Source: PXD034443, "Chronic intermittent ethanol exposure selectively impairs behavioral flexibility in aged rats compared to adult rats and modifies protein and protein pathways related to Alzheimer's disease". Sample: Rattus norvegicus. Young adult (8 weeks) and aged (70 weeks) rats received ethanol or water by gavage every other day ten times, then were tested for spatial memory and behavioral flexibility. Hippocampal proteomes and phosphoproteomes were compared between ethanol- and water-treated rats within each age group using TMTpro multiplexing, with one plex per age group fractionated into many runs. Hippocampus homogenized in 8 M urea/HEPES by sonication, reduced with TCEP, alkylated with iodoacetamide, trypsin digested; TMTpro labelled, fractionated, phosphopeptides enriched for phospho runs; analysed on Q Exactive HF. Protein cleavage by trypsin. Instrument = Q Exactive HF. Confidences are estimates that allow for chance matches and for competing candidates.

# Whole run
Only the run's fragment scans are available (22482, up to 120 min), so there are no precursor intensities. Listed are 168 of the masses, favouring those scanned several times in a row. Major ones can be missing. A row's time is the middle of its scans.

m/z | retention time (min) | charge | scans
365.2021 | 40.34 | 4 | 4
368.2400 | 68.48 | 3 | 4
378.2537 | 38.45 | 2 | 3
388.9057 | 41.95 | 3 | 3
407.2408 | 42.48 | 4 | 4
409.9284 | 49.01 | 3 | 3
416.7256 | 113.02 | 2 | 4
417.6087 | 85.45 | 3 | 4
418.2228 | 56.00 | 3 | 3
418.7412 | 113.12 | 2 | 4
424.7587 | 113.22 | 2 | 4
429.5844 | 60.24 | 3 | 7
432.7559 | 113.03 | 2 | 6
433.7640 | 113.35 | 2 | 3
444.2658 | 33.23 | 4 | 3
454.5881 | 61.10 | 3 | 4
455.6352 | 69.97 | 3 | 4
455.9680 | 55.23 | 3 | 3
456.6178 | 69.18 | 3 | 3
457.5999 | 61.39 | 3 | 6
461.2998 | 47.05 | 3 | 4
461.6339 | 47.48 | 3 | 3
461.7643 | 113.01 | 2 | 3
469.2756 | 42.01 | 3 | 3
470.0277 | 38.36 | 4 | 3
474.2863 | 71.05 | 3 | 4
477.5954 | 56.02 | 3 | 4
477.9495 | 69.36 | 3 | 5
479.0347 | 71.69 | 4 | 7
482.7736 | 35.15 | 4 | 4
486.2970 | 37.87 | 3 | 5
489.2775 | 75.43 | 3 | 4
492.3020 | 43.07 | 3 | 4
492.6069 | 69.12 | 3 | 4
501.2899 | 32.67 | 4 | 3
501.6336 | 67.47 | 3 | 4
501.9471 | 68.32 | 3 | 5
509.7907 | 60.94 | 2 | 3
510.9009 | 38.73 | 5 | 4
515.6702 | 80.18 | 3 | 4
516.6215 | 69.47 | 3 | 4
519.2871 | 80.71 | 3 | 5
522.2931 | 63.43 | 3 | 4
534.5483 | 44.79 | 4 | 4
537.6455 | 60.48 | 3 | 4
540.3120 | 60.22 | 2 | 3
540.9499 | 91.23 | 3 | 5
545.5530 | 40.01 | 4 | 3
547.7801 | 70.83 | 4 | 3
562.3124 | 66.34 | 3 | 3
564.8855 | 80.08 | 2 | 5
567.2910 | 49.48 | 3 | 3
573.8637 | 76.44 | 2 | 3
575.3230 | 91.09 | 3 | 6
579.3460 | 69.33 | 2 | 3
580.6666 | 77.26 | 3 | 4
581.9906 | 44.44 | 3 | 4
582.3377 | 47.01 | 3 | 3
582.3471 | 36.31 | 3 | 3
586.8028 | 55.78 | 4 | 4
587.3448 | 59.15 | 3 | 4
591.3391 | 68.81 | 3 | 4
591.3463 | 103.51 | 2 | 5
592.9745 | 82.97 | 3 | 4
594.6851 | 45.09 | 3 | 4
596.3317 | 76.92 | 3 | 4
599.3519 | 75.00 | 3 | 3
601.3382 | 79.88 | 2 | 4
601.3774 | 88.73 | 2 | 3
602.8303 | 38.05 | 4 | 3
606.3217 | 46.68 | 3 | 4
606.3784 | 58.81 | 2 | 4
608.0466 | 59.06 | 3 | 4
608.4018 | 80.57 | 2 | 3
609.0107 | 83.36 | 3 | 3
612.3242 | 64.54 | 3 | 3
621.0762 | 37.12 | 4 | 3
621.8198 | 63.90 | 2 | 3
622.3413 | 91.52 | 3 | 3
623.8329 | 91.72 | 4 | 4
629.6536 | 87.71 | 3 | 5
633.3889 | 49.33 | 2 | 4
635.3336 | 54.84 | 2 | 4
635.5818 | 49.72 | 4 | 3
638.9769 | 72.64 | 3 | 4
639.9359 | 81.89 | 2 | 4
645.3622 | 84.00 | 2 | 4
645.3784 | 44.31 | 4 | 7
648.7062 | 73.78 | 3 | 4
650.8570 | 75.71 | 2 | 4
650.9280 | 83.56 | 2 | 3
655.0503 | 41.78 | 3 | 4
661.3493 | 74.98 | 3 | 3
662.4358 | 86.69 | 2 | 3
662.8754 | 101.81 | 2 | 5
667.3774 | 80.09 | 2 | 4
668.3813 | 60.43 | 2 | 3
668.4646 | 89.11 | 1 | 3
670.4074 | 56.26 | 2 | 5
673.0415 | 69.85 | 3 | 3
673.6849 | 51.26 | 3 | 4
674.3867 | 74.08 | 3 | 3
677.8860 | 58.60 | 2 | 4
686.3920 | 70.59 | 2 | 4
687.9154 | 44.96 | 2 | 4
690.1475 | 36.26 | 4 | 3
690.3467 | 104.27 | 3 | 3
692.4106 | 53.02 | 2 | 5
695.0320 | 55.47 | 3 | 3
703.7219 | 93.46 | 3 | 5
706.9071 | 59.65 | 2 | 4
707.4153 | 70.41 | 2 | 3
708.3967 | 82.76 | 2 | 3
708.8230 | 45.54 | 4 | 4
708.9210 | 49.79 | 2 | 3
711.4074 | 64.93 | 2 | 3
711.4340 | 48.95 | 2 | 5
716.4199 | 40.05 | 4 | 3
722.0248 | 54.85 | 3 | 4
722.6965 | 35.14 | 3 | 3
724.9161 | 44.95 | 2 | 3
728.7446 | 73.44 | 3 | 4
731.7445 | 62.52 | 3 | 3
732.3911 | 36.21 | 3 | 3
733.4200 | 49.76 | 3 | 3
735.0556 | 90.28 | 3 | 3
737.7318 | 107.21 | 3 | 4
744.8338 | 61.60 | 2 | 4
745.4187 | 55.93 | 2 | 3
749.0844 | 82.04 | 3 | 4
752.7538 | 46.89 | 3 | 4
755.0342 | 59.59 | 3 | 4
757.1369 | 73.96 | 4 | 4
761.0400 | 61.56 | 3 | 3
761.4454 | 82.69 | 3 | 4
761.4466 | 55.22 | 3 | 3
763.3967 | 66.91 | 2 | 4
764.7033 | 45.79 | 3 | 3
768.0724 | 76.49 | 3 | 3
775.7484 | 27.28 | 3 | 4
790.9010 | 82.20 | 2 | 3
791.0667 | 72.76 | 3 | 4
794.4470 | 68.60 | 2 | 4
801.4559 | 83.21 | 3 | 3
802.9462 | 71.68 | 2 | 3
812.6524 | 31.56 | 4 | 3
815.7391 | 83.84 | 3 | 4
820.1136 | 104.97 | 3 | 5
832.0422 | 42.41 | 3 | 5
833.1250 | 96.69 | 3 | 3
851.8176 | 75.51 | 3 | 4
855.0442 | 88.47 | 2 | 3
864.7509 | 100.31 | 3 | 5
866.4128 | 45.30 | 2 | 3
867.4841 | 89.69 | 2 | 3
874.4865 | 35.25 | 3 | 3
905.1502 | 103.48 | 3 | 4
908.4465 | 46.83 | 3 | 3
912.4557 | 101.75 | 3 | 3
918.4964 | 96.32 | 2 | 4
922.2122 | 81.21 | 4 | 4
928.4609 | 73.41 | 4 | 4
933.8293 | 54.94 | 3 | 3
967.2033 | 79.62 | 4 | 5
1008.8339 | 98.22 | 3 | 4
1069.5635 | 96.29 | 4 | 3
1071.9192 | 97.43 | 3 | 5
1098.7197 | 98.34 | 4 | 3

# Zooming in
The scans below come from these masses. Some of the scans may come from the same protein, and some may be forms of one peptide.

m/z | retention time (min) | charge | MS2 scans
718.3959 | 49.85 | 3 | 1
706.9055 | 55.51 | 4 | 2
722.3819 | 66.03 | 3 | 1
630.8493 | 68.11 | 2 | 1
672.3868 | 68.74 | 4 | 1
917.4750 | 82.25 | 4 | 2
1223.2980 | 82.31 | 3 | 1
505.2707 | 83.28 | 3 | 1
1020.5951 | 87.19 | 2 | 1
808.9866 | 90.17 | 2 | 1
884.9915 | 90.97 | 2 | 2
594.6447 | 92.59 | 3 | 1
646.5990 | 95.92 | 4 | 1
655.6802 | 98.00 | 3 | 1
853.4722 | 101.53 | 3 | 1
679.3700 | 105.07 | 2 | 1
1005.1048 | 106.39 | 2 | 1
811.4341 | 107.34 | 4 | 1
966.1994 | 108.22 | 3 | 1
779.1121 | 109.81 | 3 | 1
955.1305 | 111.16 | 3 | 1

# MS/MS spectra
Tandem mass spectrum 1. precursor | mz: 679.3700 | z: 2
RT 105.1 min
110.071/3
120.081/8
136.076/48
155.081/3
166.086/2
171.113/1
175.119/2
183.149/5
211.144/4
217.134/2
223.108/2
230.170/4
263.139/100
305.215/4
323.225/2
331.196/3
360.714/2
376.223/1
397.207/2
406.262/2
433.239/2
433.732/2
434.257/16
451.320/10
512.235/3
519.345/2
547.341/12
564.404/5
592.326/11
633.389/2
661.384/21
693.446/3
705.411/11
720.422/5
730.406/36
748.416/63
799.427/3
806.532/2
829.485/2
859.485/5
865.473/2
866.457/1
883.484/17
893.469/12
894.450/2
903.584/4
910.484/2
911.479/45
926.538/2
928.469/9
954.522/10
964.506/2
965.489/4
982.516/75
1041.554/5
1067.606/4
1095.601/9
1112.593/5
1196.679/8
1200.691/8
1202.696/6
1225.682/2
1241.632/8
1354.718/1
Match: (+304.21)-ELNSYAIPF
Match confidence: confident
From: Saccharopine dehydrogenase-like oxidoreductase (Sccpdh, Q6AY30)
Peaks accounted for:
120.081	imm F
136.076	imm Y
166.086	y1
183.149	int(IP-CO)
211.144	int(IP)
263.139	y2
305.215	intact tag
376.223	y3
406.262	a1
434.257	b1
519.345	a2
547.341	b2
633.389	a3
661.384	b3
720.422	a4
730.406	b4-H2O
748.416	b4
883.484	a5
893.469	b5-H2O
894.450	b5-NH3
911.479	b5
954.522	a6
964.506	b6-H2O
965.489	b6-NH3
982.516	b6
1067.606	a7
1095.601	b7

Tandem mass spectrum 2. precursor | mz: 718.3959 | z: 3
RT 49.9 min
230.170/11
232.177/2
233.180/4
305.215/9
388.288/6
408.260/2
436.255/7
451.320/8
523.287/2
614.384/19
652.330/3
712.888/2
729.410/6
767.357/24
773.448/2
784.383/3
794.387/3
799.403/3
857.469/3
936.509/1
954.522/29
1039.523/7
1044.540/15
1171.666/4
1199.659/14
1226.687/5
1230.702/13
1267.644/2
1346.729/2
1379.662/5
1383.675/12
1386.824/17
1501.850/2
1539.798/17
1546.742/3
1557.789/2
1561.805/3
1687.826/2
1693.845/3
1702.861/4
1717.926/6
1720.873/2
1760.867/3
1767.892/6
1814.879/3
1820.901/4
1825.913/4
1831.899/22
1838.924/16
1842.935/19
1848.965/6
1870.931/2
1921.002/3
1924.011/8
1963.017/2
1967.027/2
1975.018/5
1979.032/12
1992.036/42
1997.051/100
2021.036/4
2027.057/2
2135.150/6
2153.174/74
Match: (+304.21)-MSEDK(+304.21)PQDYK(+304.21)
Match confidence: confident
From: Catenin beta-1 (Ctnnb1, Q9WU82)
Peaks accounted for:
305.215	intact tag
408.260	a1
436.255	b1
451.320	y1
523.287	b2
614.384	y2
652.330	b3
712.888	b7^2
729.410	y3
767.357	b4
773.448	int(DK(+304.21)PQ)
857.469	y4
936.509	y5-H2O
954.522	y5
1171.666	a5
1199.659	b5
1386.824	y6
1501.850	y7
1539.798	b8
1702.861	b9
1717.926	y9
2153.174	p

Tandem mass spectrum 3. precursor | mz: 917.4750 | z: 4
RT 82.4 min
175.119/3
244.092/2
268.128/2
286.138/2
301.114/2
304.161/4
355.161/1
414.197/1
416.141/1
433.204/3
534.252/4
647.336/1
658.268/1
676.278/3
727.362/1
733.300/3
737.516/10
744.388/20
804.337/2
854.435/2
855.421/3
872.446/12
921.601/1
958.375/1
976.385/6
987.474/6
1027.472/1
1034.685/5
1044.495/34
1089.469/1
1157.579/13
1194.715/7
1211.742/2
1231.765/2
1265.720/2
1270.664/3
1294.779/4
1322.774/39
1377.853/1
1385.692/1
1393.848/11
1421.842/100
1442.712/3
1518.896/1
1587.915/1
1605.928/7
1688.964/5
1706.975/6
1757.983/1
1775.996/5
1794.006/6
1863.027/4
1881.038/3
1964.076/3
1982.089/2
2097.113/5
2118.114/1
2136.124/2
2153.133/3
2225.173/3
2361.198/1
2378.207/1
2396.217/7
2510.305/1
Match: (+304.21)-K(+304.21)PSLC(+57.02)QVPSTSSTDGAGDLLGDQPLTEER
Match confidence: confident
From: Rho GTPase-activating protein 39 (Arhgap39, A6HSD4)
Peaks accounted for:
175.119	y1
244.092	int(DQ)
268.128	int(PST-H2O)
286.138	int(PST)
301.114	int(GDQ)
304.161	y2
414.197	int(LGDQ)
433.204	y3
534.252	y4
647.336	y5
727.362	y6-NH3
737.516	b1
744.388	y6
854.435	y7-H2O
855.421	y7-NH3
872.446	y7
921.601	b3
987.474	y8
1027.472	y9-NH3
1034.685	b4
1044.495	y9
1157.579	y10
1194.715	b5
1270.664	y11
1294.779	a6
1322.774	b6
1385.692	y12
1393.848	a7
1421.842	b7
1442.712	y13
1518.896	b8
1587.915	b9-H2O
1605.928	b9
1688.964	b10-H2O
1706.975	b10
1775.996	b11-H2O
1794.006	b11
1863.027	b12-H2O
1881.038	b12
1964.076	b13-H2O
1982.089	b13
2097.113	b14
2136.124	b15-H2O
2225.173	b16
2510.305	b19

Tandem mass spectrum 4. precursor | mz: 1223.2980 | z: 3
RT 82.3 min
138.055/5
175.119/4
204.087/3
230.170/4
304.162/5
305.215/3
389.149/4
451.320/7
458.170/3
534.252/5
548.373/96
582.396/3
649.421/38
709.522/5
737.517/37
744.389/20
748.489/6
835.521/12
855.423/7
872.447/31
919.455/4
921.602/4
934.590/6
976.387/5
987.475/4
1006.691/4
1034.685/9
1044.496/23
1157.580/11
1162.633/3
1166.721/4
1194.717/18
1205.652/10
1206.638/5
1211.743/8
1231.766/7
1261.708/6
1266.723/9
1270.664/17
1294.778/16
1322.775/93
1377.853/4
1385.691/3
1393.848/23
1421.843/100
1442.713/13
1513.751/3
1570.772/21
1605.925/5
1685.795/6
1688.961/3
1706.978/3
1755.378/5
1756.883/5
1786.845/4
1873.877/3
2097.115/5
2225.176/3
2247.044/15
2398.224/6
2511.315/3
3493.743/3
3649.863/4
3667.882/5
Match: (+304.21)-K(+304.21)PSLC(+57.02)QVPSTSSTDGAGDLLGDQPLTEER picked at isotope +1
Match confidence: confident
From: Rho GTPase-activating protein 39 (Arhgap39, A6HSD4)
Peaks accounted for:
175.119	y1
304.162	y2
305.215	intact tag
534.252	y4
709.522	a1
737.517	b1
744.389	y6
855.423	y7-NH3
872.447	y7
921.602	b3
987.475	y8
1006.691	a4
1034.685	b4
1044.496	y9
1157.580	y10
1166.721	a5
1194.717	b5
1270.664	y11
1294.778	a6
1322.775	b6
1385.691	y12
1393.848	a7
1421.843	b7
1442.713	y13
1513.751	y14
1570.772	y15
1605.925	b9
1685.795	y16
1688.961	b10-H2O
1706.978	b10
1786.845	y17
1873.877	y18
2097.115	b14
2225.176	b16

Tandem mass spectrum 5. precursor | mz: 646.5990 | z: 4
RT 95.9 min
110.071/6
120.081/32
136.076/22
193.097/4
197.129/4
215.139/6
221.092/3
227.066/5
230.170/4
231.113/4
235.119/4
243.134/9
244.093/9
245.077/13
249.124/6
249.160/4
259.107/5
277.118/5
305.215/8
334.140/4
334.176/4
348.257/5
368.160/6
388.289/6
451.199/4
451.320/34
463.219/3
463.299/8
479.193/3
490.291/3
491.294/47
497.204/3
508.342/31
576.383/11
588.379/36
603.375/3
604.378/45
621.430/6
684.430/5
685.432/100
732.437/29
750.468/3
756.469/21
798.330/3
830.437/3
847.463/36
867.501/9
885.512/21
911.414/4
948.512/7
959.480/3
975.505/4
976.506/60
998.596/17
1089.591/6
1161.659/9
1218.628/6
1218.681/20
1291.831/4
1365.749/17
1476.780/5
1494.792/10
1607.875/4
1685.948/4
Match: (+304.21)-WIQDEIEFGYIEAPHK(+304.21)
Match confidence: confident
From: Protein-arginine deiminase type-2 (Padi2, P20717)
Peaks accounted for:
110.071	imm H
120.081	imm F
136.076	imm Y
193.097	int(GY-CO)
215.139	int(EI-CO)
221.092	int(GY)
227.066	int(DE-H2O)
235.119	int(PH)
243.134	int(EI)
244.093	int(QD)
245.077	int(DE)
249.124	int(EF-CO)
259.107	int(EF-H2O)
277.118	int(EF)
305.215	intact tag
334.140	int(EFG)
334.176	int(GYI)
368.160	int(FGY)
451.320	y1
463.219	int(GYIE)
463.299	a1
491.294	b1
497.204	int(EFGY)
576.383	a2
588.379	y2
604.378	b2
685.432	y3
732.437	b3
756.469	y4
830.437	b4-NH3
847.463	b4
867.501	y5-H2O
885.512	y5
948.512	a5
959.480	b5-NH3
976.506	b5
998.596	y6
1089.591	b6
1161.659	y7
1218.628	b7
1218.681	y8
1365.749	y9
1476.780	y10-H2O
1494.792	y10
1607.875	y11

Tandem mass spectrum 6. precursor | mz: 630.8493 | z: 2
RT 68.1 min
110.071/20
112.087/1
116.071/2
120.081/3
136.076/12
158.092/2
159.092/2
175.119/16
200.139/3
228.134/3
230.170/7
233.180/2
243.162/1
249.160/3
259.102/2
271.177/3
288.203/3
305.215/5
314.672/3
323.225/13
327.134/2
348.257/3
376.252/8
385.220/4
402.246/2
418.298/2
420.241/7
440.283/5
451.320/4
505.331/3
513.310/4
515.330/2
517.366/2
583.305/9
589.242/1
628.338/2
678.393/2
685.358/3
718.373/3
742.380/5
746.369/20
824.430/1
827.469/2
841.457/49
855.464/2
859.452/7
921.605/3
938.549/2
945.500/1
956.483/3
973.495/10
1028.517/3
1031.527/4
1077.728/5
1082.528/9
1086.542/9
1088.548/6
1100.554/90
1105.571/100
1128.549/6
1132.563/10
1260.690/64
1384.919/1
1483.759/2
Match: (+304.21)-DYYINIR
Match confidence: confident
From: RNA helicase (Dhx15, D3ZD97)
Peaks accounted for:
112.087	imm R-NH3
136.076	imm Y
158.092	y1-NH3
175.119	y1
271.177	y2-NH3
288.203	y2
305.215	intact tag
385.220	y3-NH3
402.246	y3
420.241	b1
515.330	y4
583.305	b2
678.393	y5
718.373	a3
746.369	b3
824.430	y6-NH3
841.457	y6
859.452	b4
945.500	a5
973.495	b5
1260.690	p

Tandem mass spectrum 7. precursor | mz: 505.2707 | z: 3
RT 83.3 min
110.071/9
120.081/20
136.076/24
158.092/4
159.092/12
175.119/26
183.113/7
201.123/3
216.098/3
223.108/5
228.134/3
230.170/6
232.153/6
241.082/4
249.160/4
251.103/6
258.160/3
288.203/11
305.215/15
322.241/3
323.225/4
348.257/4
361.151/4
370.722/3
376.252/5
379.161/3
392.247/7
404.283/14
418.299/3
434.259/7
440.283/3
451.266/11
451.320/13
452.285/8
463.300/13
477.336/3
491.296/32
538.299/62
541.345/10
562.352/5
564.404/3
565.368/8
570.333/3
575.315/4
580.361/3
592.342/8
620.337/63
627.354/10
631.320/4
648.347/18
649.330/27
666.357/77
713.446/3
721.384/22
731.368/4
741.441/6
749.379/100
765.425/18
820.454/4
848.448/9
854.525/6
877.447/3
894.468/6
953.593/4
Match: (+304.21)-WEEVQSYIR
Match confidence: confident
From: Kinectin 1 (Ktn1, A0A8I6A4W2)
Peaks accounted for:
136.076	imm Y
158.092	y1-NH3
159.092	imm W
175.119	y1
216.098	int(QS)
223.108	int(SY-CO)
228.134	int(VQ)
251.103	int(SY)
288.203	y2
305.215	intact tag
361.151	int(QSY-H2O)
379.161	int(QSY)
451.266	y3
463.300	a1
491.296	b1
538.299	y4
592.342	a2
620.337	b2
648.347	y5-H2O
649.330	y5-NH3
666.357	y5
721.384	a3
731.368	b3-H2O
749.379	b3
765.425	y6
820.454	a4
848.448	b4
877.447	y7-NH3
894.468	y7

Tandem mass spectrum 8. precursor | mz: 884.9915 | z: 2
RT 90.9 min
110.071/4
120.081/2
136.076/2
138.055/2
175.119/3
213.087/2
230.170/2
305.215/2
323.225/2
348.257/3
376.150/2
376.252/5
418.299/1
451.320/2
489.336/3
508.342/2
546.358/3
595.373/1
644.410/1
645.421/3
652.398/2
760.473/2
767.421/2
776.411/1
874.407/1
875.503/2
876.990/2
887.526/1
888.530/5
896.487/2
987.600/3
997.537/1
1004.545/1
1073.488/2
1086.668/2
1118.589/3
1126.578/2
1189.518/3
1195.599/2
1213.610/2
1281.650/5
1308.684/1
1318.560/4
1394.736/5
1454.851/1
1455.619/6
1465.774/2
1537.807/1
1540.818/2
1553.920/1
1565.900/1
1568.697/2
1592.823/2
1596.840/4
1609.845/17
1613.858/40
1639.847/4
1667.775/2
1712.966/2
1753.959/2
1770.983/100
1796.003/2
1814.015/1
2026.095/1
Match: (+304.21)-ALYNETESLLVGR
Match confidence: probable
From: Diacylglycerol kinase (Dgkh, D3ZSZ6)
Peaks accounted for:
136.076	imm Y
175.119	y1
305.215	intact tag
348.257	a1
376.252	b1
489.336	b2
644.410	y6
652.398	b3

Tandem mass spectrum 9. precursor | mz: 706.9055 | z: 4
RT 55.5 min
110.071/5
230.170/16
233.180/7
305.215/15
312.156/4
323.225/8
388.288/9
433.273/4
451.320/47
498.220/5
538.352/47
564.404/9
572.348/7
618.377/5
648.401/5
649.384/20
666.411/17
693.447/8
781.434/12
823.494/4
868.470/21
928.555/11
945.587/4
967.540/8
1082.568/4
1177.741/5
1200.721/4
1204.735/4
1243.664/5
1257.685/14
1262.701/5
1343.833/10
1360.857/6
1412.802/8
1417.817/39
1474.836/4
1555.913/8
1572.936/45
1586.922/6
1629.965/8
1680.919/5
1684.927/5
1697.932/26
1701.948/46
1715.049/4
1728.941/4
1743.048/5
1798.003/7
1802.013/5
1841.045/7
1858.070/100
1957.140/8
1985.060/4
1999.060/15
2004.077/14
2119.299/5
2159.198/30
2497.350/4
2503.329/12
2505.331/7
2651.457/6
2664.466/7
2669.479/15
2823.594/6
Match: (+304.21)-QRPLEK(+304.21)PDGLDVSDQSK(+304.21)
Match confidence: confident
From: Zinc finger CCHC-type containing 24 (Zcchc24, A0A8I5ZVM8)
Peaks accounted for:
305.215	intact tag
433.273	b1
451.320	y1
498.220	int(PDGLD)
538.352	y2
572.348	b2-NH3
648.401	y3-H2O
649.384	y3-NH3
666.411	y3
781.434	y4
868.470	y5
928.555	b5
967.540	y6
1082.568	y7
1343.833	b6-NH3
1360.857	b6
1412.802	p^2
1555.913	b8-NH3
1572.936	b8
1629.965	b9
1715.049	a10
1743.048	b10
1841.045	b11-NH3
1858.070	b11
1957.140	b12
2159.198	b14

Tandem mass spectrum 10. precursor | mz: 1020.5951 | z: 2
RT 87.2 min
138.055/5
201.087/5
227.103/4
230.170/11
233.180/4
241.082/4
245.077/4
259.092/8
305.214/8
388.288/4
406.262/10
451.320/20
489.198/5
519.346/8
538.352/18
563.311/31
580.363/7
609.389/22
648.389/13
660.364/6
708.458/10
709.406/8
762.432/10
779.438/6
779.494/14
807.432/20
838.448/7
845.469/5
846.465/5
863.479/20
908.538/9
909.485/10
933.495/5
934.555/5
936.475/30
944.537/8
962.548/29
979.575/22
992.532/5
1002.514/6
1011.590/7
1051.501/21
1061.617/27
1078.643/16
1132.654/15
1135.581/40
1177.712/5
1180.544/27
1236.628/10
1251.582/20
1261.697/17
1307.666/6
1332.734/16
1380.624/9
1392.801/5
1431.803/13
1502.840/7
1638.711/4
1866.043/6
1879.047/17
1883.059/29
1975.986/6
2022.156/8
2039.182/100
Match: (+304.21)-TLENTVVAEAVASK(+304.21)
Match confidence: confident
From: Diacylglycerol kinase (Dgkh, D3ZSZ6)
Peaks accounted for:
201.087	int(AE)
305.214	intact tag
406.262	b1
451.320	y1
519.346	b2
538.352	y2
609.389	y3
648.389	b3
708.458	y4
762.432	b4
779.494	y5
845.469	b5-H2O
863.479	b5
908.538	y6
934.555	a6
944.537	b6-H2O
962.548	b6
979.575	y7
1011.590	p-H2O^2
1061.617	b7
1078.643	y8
1132.654	b8
1177.712	y9
1261.697	b9
1332.734	b10
1392.801	y11
1431.803	b11
1502.840	b12
Apparently also in the isolation window: (+304.21)-GSNPFEDEAEEELATPEAEEEK(+304.21) (3+), giving b3 563.311, y2 580.363, b4 660.364, y3 709.406, b5 807.432, y4 838.448, y5 909.485, b6 936.475, b7 1051.501, y7 1135.581, b8 1180.544, y8 1236.628, b9 1251.582, y9 1307.666, b10 1380.624, b12 1638.711

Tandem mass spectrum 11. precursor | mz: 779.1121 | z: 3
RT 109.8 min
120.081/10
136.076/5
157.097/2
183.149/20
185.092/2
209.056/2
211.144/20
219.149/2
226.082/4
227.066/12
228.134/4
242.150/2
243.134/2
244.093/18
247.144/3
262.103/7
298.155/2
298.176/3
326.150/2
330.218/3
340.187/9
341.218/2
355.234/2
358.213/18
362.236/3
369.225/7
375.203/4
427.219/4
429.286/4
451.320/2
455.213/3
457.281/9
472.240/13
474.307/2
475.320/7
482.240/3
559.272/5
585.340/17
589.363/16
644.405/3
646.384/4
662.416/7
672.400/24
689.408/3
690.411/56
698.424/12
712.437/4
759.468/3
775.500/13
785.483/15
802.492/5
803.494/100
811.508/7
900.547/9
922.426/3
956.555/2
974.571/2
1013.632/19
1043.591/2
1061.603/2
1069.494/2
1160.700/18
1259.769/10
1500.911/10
Match: (+304.21)-GLNTIPLFVQLLYSPIEN
Match confidence: confident
From: Catenin beta-1 (Ctnnb1, Q9WU82)
Peaks accounted for:
120.081	imm F
136.076	imm Y
157.097	int(SP-CO)
183.149	int(IP-CO)
185.092	int(SP)
211.144	int(IP)
219.149	int(FV-CO)
228.134	int(LN)
242.150	int(QL)
243.134	int(IE)
244.093	y2-H2O
247.144	int(FV)
262.103	y2
298.176	int(SPI)
340.187	int(PIE)
341.218	int(VQL)
355.234	int(QLL)
358.213	int(PLF)
362.236	b1
375.203	int(FVQ)
427.219	int(SPIE)
455.213	y4-NH3
457.281	int(PLFV)
472.240	y4
475.320	b2
559.272	y5
585.340	int(PLFVQ)
589.363	b3
662.416	a4
672.400	b4-H2O
690.411	b4
698.424	int(PLFVQL)
775.500	a5
785.483	b5-H2O
803.494	b5
900.547	b6
1013.632	b7
1160.700	b8
1259.769	b9
1500.911	b11

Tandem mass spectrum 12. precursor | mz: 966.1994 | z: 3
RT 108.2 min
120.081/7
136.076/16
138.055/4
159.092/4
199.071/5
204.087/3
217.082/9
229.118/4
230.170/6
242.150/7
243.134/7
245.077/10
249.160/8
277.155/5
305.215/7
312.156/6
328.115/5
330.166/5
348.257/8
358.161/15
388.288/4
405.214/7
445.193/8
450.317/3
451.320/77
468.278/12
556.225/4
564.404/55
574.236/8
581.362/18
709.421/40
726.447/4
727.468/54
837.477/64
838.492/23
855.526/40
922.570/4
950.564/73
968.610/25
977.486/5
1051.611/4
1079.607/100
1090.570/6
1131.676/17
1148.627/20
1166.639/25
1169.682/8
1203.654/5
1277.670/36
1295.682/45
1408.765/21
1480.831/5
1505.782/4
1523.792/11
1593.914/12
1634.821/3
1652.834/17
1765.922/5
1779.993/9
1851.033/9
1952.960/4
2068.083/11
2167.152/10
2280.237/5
Match: (+304.21)-YLQQLESEIDELYIQYIK(+304.21)
Match confidence: confident
From: Atlastin-1 (Atl1, Q6PST4)
Peaks accounted for:
136.076	imm Y
199.071	int(ES-H2O)
217.082	int(ES)
229.118	int(ID)
242.150	int(LQ)
243.134	int(LE)
245.077	int(DE)
249.160	int(LY-CO)
277.155	int(LY)
305.215	intact tag
312.156	int(LES-H2O)
330.166	int(LES)
358.161	int(EID)
405.214	int(YIQ)
445.193	int(SEID)
451.320	y1
468.278	b1
564.404	y2
581.362	b2
709.421	b3
727.468	y3
837.477	b4
838.492	y4-NH3
855.526	y4
922.570	a5
950.564	b5
968.610	y5
1051.611	a6
1079.607	b6
1131.676	y6
1148.627	b7-H2O
1166.639	b7
1277.670	b8-H2O
1295.682	b8
1408.765	b9
1505.782	b10-H2O
1523.792	b10
1634.821	b11-H2O
1652.834	b11
1765.922	b12

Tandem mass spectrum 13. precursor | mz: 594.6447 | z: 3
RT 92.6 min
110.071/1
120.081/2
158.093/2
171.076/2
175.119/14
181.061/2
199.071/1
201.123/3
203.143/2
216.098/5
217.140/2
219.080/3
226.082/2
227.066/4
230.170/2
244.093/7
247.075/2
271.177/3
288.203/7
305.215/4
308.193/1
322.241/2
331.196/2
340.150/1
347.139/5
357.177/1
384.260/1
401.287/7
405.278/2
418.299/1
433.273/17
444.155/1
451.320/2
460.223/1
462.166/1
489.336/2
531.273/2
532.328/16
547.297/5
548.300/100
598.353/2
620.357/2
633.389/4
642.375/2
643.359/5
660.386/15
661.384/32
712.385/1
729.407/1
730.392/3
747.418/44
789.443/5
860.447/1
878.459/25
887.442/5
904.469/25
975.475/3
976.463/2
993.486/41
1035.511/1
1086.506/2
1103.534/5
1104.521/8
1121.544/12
Match: (+304.21)-QDLQDMSQMILR
Match confidence: confident
From: Protein-arginine deiminase type-2 (Padi2, P20717)
Peaks accounted for:
158.093	y1-NH3
175.119	y1
216.098	int(SQ)
219.080	int(MS)
244.093	int(QD)
247.075	int(DM)
271.177	y2-NH3
288.203	y2
305.215	intact tag
347.139	int(MSQ)
357.177	int(DLQ)
384.260	y3-NH3
401.287	y3
405.278	a1
433.273	b1
460.223	int(SQMI)
462.166	int(QDMS)
531.273	b2-NH3
532.328	y4
548.300	b2
633.389	a3
643.359	y5-NH3
660.386	y5
661.384	b3
729.407	y6-H2O
730.392	y6-NH3
747.418	y6
789.443	b4
860.447	y7-H2O
878.459	y7
887.442	b5-NH3
904.469	b5
975.475	y8-H2O
976.463	y8-NH3
993.486	y8
1035.511	b6
1103.534	y9-H2O
1121.544	y9

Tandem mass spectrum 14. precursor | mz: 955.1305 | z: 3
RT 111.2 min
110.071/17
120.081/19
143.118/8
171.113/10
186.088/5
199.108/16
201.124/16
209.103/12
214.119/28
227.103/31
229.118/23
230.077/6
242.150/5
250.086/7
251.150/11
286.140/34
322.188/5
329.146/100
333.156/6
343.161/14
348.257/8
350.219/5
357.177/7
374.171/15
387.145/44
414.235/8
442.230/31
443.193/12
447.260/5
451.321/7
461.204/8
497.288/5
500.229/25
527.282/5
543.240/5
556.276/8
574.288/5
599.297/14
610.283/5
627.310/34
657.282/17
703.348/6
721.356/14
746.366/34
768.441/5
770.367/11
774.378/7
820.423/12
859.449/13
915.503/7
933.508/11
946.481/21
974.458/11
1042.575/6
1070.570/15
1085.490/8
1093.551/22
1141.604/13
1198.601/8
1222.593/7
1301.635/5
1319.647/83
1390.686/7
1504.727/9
Match: none found

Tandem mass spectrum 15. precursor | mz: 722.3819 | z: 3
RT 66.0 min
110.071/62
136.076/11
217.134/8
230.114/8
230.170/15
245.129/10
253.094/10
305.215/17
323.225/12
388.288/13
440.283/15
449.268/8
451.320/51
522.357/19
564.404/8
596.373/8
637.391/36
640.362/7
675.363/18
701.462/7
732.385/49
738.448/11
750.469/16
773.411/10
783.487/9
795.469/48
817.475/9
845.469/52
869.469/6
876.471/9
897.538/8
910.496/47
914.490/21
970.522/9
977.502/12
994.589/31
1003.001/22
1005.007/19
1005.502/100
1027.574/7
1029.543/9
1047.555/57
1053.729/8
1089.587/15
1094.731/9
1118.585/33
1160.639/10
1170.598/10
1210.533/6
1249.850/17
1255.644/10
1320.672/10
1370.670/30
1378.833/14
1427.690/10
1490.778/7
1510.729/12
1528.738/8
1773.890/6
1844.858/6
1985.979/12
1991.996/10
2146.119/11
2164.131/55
Match: (+304.21)-SGPEGLC(+57.02)IHDGTWK(+304.21)
Match confidence: confident
From: Saccharopine dehydrogenase-like oxidoreductase (Sccpdh, Q6AY30)
Peaks accounted for:
110.071	imm H
253.094	int(HD)
305.215	intact tag
449.268	b2
451.320	y1
675.363	b4
732.385	b5
738.448	y3
795.469	y4
817.475	a6
845.469	b6
910.496	y5
977.502	a7
1005.502	b7
1029.543	y6-H2O
1047.555	y6
1118.585	b8
1160.639	y7
1255.644	b9
1320.672	y8
1370.670	b10
1427.690	b11
1490.778	y10
1510.729	b12-H2O
1528.738	b12
1773.890	y13

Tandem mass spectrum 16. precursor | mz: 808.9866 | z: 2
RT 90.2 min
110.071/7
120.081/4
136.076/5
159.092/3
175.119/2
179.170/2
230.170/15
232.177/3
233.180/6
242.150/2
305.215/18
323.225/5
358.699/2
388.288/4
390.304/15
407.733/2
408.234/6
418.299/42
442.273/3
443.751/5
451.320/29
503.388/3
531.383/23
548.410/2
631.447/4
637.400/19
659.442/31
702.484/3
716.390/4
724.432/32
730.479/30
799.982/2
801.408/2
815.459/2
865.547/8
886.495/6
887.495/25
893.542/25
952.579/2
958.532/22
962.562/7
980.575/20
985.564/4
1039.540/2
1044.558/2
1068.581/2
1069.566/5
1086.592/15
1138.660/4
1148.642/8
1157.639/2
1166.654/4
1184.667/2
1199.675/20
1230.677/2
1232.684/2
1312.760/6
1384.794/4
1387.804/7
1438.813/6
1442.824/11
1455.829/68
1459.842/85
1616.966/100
Match: (+304.21)-LLQAYSWK(+304.21)
Match confidence: confident
From: Muscarinic acetylcholine receptor M1 (Chrm1, P08482)
Peaks accounted for:
136.076	imm Y
159.092	imm W
242.150	int(LQ)
305.215	intact tag
390.304	a1
418.299	b1
451.320	y1
503.388	a2
531.383	b2
631.447	a3
637.400	y2
659.442	b3
702.484	a4
724.432	y3
730.479	b4
799.982	p-H2O^2
865.547	a5
887.495	y4
893.542	b5
952.579	a6
958.532	y5
962.562	b6-H2O
980.575	b6
1068.581	y6-H2O
1069.566	y6-NH3
1086.592	y6
1138.660	a7
1148.642	b7-H2O
1166.654	b7
1199.675	y7
1616.966	p

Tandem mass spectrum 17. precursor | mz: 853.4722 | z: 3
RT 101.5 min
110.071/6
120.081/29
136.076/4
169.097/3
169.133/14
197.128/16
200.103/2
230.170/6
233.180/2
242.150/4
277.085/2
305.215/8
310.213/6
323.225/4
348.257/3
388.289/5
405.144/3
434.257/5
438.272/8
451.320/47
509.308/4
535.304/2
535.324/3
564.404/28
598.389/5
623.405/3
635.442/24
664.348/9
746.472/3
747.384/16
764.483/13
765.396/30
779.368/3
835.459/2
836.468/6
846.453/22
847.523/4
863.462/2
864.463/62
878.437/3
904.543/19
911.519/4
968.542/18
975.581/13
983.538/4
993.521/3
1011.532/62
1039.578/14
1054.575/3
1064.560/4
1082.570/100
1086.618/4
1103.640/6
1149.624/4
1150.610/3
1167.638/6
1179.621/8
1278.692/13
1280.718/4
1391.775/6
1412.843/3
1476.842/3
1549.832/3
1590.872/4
Match: (+304.21)-ETETVFAPVIQAGM(+15.99)EALK(+304.21)
Match confidence: confident
From: SEC24 homolog C, COPII coat complex component (Sec24c, A0A0G2K626)
Peaks accounted for:
120.081	imm F
169.097	int(AP)
169.133	int(PV-CO)
197.128	int(PV)
200.103	int(QA)
242.150	int(IQ)
277.085	int(M(+15.99)E)
305.215	intact tag
310.213	int(PVI)
405.144	int(AGM(+15.99)E)
434.257	b1
438.272	int(PVIQ)
451.320	y1
509.308	int(PVIQA)
535.304	b2
564.404	y2
635.442	y3
664.348	b3
746.472	y4-H2O
747.384	b4-H2O
764.483	y4
765.396	b4
836.468	a5
846.453	b5-H2O
847.523	y5-CH4SO
864.463	b5
904.543	y6-CH4SO
911.519	y5
968.542	y6
975.581	y7-CH4SO
983.538	a6
993.521	b6-H2O
1011.532	b6
1039.578	y7
1054.575	y17-NH3^2
1064.560	b7-H2O
1082.570	b7
1103.640	y8-CH4SO
1149.624	y8-H2O
1150.610	y8-NH3
1167.638	y8
1179.621	b8
1278.692	b9
1280.718	y9
1391.775	b10
1412.843	y11-CH4SO
1476.842	y11
1590.872	b12

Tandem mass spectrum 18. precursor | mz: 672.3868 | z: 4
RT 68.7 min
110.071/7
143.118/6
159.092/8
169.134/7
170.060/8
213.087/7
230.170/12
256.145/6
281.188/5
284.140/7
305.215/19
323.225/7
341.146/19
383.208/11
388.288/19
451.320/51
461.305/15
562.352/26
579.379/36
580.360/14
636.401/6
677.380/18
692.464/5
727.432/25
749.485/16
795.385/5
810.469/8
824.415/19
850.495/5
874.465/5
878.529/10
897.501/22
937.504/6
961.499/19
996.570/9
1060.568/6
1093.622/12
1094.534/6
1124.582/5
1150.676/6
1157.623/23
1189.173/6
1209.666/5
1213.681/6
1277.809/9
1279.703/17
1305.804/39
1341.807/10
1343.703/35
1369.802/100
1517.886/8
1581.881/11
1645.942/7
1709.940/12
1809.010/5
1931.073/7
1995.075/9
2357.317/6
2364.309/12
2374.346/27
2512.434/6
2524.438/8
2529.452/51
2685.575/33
Match: (+304.21)-GVTDM(+15.99)IK(+304.21)PDQVEGIQK(+304.21)
Match confidence: confident
From: Kinectin 1 (Ktn1, A0A8I6A4W2)
Peaks accounted for:
305.215	intact tag
341.146	int(PDQ)
451.320	y1
461.305	b2
562.352	b3
579.379	y2
677.380	b4
692.464	y3
749.485	y4
824.415	b5
878.529	y5
937.504	b6
996.570	y12-H2O^2
1305.804	b7-CH4SO
1341.807	a7
1369.802	b7
1517.886	b9-CH4SO
1581.881	b9
1645.942	b10-CH4SO
1709.940	b10
1809.010	b11
1931.073	b13-CH4SO
1995.075	b13

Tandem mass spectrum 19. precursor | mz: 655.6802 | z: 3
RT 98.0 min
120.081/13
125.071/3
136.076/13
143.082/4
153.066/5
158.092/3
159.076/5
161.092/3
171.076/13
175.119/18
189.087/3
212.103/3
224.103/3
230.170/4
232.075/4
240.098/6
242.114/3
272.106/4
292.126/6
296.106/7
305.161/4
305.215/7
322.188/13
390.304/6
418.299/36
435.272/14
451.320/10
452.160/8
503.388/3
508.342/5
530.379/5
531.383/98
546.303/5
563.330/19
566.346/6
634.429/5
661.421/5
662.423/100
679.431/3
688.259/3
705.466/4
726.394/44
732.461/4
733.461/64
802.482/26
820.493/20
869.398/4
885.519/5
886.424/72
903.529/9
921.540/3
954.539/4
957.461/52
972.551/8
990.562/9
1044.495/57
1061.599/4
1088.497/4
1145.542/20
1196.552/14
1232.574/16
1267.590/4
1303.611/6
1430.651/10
Match: (+304.21)-LLMASTSAC(+57.02)YQLFR
Match confidence: confident
From: Protein-arginine deiminase type-2 (Padi2, P20717)
Peaks accounted for:
120.081	imm F
136.076	imm Y
158.092	y1-NH3
159.076	int(AS)
161.092	int(ST-CO)
171.076	int(ST-H2O)
175.119	y1
189.087	int(ST)
232.075	int(AC(+57.02))
305.161	y2-NH3
305.215	intact tag
322.188	y2
390.304	a1
418.299	b1
435.272	y3
452.160	int(C(+57.02)YQ)
503.388	a2
531.383	b2
546.303	y4-NH3
563.330	y4
634.429	a3
662.423	b3
705.466	a4
726.394	y5
733.461	b4
802.482	b5-H2O
820.493	b5
869.398	y6-NH3
886.424	y6
903.529	b6-H2O
921.540	b6
957.461	y7
990.562	b7-H2O
1044.495	y8
1061.599	b8-H2O
1145.542	y9
1232.574	y10
1303.611	y11

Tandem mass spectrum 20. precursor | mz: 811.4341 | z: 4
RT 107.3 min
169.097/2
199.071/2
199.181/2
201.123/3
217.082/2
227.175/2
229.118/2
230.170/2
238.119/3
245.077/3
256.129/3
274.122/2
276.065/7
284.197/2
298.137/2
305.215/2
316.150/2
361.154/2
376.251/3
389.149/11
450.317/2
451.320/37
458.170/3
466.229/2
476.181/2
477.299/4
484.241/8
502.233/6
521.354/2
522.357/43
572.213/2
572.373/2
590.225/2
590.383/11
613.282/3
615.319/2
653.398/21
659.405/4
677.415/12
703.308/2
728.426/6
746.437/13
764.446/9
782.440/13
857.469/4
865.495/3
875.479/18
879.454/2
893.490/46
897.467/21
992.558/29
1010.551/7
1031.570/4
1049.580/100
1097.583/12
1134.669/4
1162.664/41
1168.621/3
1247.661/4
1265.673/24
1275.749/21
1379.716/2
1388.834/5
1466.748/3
Match: (+304.21)-ATLSSEVGIIIC(+57.02)DISNPASLDEMAK(+304.21)
Match confidence: confident
From: Saccharopine dehydrogenase-like oxidoreductase (Sccpdh, Q6AY30)
Peaks accounted for:
169.097	int(PA)
199.071	int(SE-H2O)
199.181	int(II-CO)
201.123	int(LS)
217.082	int(SE)
227.175	int(II)
229.118	int(EV)
238.119	int(PAS-H2O)
245.077	int(DE)
256.129	int(PAS)
274.122	int(IC(+57.02))
276.065	int(C(+57.02)D)
284.197	int(GII)
298.137	int(SEV-H2O)
305.215	intact tag
316.150	int(SEV)
376.251	b1
389.149	int(IC(+57.02)D)
451.320	y1
476.181	int(C(+57.02)DIS)
477.299	b2
484.241	int(PASLD)
502.233	int(IIC(+57.02)D)
522.357	y2
572.373	b3-H2O
590.383	b3
613.282	int(PASLDE)
653.398	y3
659.405	b4-H2O
677.415	b4
746.437	b5-H2O
764.446	b5
782.440	y4
865.495	a6
875.479	b6-H2O
879.454	y5-H2O
893.490	b6
897.467	y5
992.558	b7
1010.551	y6
1031.570	b8-H2O
1049.580	b8
1097.583	y7
1134.669	a9
1162.664	b9
1168.621	y8
1247.661	y9-H2O
1265.673	y9
1275.749	b10
1379.716	y10
1388.834	b11
1466.748	y11

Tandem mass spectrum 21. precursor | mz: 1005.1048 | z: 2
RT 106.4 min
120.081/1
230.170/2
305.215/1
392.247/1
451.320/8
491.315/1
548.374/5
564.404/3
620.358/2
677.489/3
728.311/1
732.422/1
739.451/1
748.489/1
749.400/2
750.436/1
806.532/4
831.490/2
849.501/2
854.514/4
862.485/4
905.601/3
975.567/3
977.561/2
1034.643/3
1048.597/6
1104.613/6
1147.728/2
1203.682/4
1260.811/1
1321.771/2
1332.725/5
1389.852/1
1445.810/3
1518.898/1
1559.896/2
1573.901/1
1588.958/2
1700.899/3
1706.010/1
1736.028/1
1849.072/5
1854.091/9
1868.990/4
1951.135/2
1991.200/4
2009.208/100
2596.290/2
Match: (+304.21)-SVEELLEVELLK(+304.21)
Match confidence: confident
From: Kinectin 1 (Ktn1, A0A8I6A4W2)
Peaks accounted for:
305.215	intact tag
392.247	b1
451.320	y1
491.315	b2
564.404	y2
620.358	b3
677.489	y3
749.400	b4
806.532	y4
862.485	b5
905.601	y5
975.567	b6
1034.643	y6
1104.613	b7
1147.728	y7
1203.682	b8
1260.811	y8
1332.725	b9
1389.852	y9
1445.810	b10
1518.898	y10
2009.208	p

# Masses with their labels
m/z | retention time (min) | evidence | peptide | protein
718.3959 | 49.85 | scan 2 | (+304.21)-MSEDK(+304.21)PQDYK(+304.21) | Ctnnb1
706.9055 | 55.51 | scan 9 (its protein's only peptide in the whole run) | (+304.21)-QRPLEK(+304.21)PDGLDVSDQSK(+304.21) | Zcchc24 (rests on one peptide)
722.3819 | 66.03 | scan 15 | (+304.21)-SGPEGLC(+57.02)IHDGTWK(+304.21) | Sccpdh
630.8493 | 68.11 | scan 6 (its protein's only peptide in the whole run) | (+304.21)-DYYINIR | Dhx15 (rests on one peptide)
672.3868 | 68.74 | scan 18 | (+304.21)-GVTDM(+15.99)IK(+304.21)PDQVEGIQK(+304.21) | Ktn1
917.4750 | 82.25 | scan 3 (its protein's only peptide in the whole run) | (+304.21)-K(+304.21)PSLC(+57.02)QVPSTSSTDGAGDLLGDQPLTEER | Arhgap39 (rests on one peptide)
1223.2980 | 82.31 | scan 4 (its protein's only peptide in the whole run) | (+304.21)-K(+304.21)PSLC(+57.02)QVPSTSSTDGAGDLLGDQPLTEER picked at isotope +1 | Arhgap39 (rests on one peptide)
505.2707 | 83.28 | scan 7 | (+304.21)-WEEVQSYIR | Ktn1
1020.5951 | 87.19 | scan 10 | (+304.21)-TLENTVVAEAVASK(+304.21) | Dgkh
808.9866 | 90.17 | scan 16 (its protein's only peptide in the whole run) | (+304.21)-LLQAYSWK(+304.21) | Chrm1 (rests on one peptide)
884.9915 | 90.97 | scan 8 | (+304.21)-ALYNETESLLVGR | Dgkh
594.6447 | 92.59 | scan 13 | (+304.21)-QDLQDMSQMILR | Padi2
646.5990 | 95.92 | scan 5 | (+304.21)-WIQDEIEFGYIEAPHK(+304.21) | Padi2
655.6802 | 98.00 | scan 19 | (+304.21)-LLMASTSAC(+57.02)YQLFR | Padi2
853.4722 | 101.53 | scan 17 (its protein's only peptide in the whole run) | (+304.21)-ETETVFAPVIQAGM(+15.99)EALK(+304.21) | Sec24c (rests on one peptide)
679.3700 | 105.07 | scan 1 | (+304.21)-ELNSYAIPF | Sccpdh
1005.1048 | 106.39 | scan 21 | (+304.21)-SVEELLEVELLK(+304.21) | Ktn1
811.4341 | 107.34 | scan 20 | (+304.21)-ATLSSEVGIIIC(+57.02)DISNPASLDEMAK(+304.21) | Sccpdh
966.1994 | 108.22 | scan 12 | (+304.21)-YLQQLESEIDELYIQYIK(+304.21) | Atl1
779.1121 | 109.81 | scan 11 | (+304.21)-GLNTIPLFVQLLYSPIEN | Ctnnb1
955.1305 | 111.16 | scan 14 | unknown | -

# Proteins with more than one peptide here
- Scans 1, 15 and 20: 3 peptides of Saccharopine dehydrogenase-like oxidoreductase (Sccpdh, Q6AY30). These scans cover residues 66-90, 185-198 and 240-248 of its 429 residues.
- Scans 2 and 11: 2 peptides of Catenin beta-1 (Ctnnb1, Q9WU82). These scans cover residues 592-609 and 662-671 of its 781 residues.
- Scans 5, 13 and 19: 3 peptides of Protein-arginine deiminase type-2 (Padi2, P20717). These scans cover residues 176-187, 348-363 and 489-502 of its 665 residues.
- Scans 7, 18 and 21: 3 peptides of Kinectin 1 (Ktn1, A0A8I6A4W2). These scans cover residues 252-267, 499-507 and 814-825 of its 1325 residues.
- Scans 8 and 10: 2 peptides of Diacylglycerol kinase (Dgkh, D3ZSZ6). These scans cover residues 724-737 and 1241-1253 of its 1404 residues.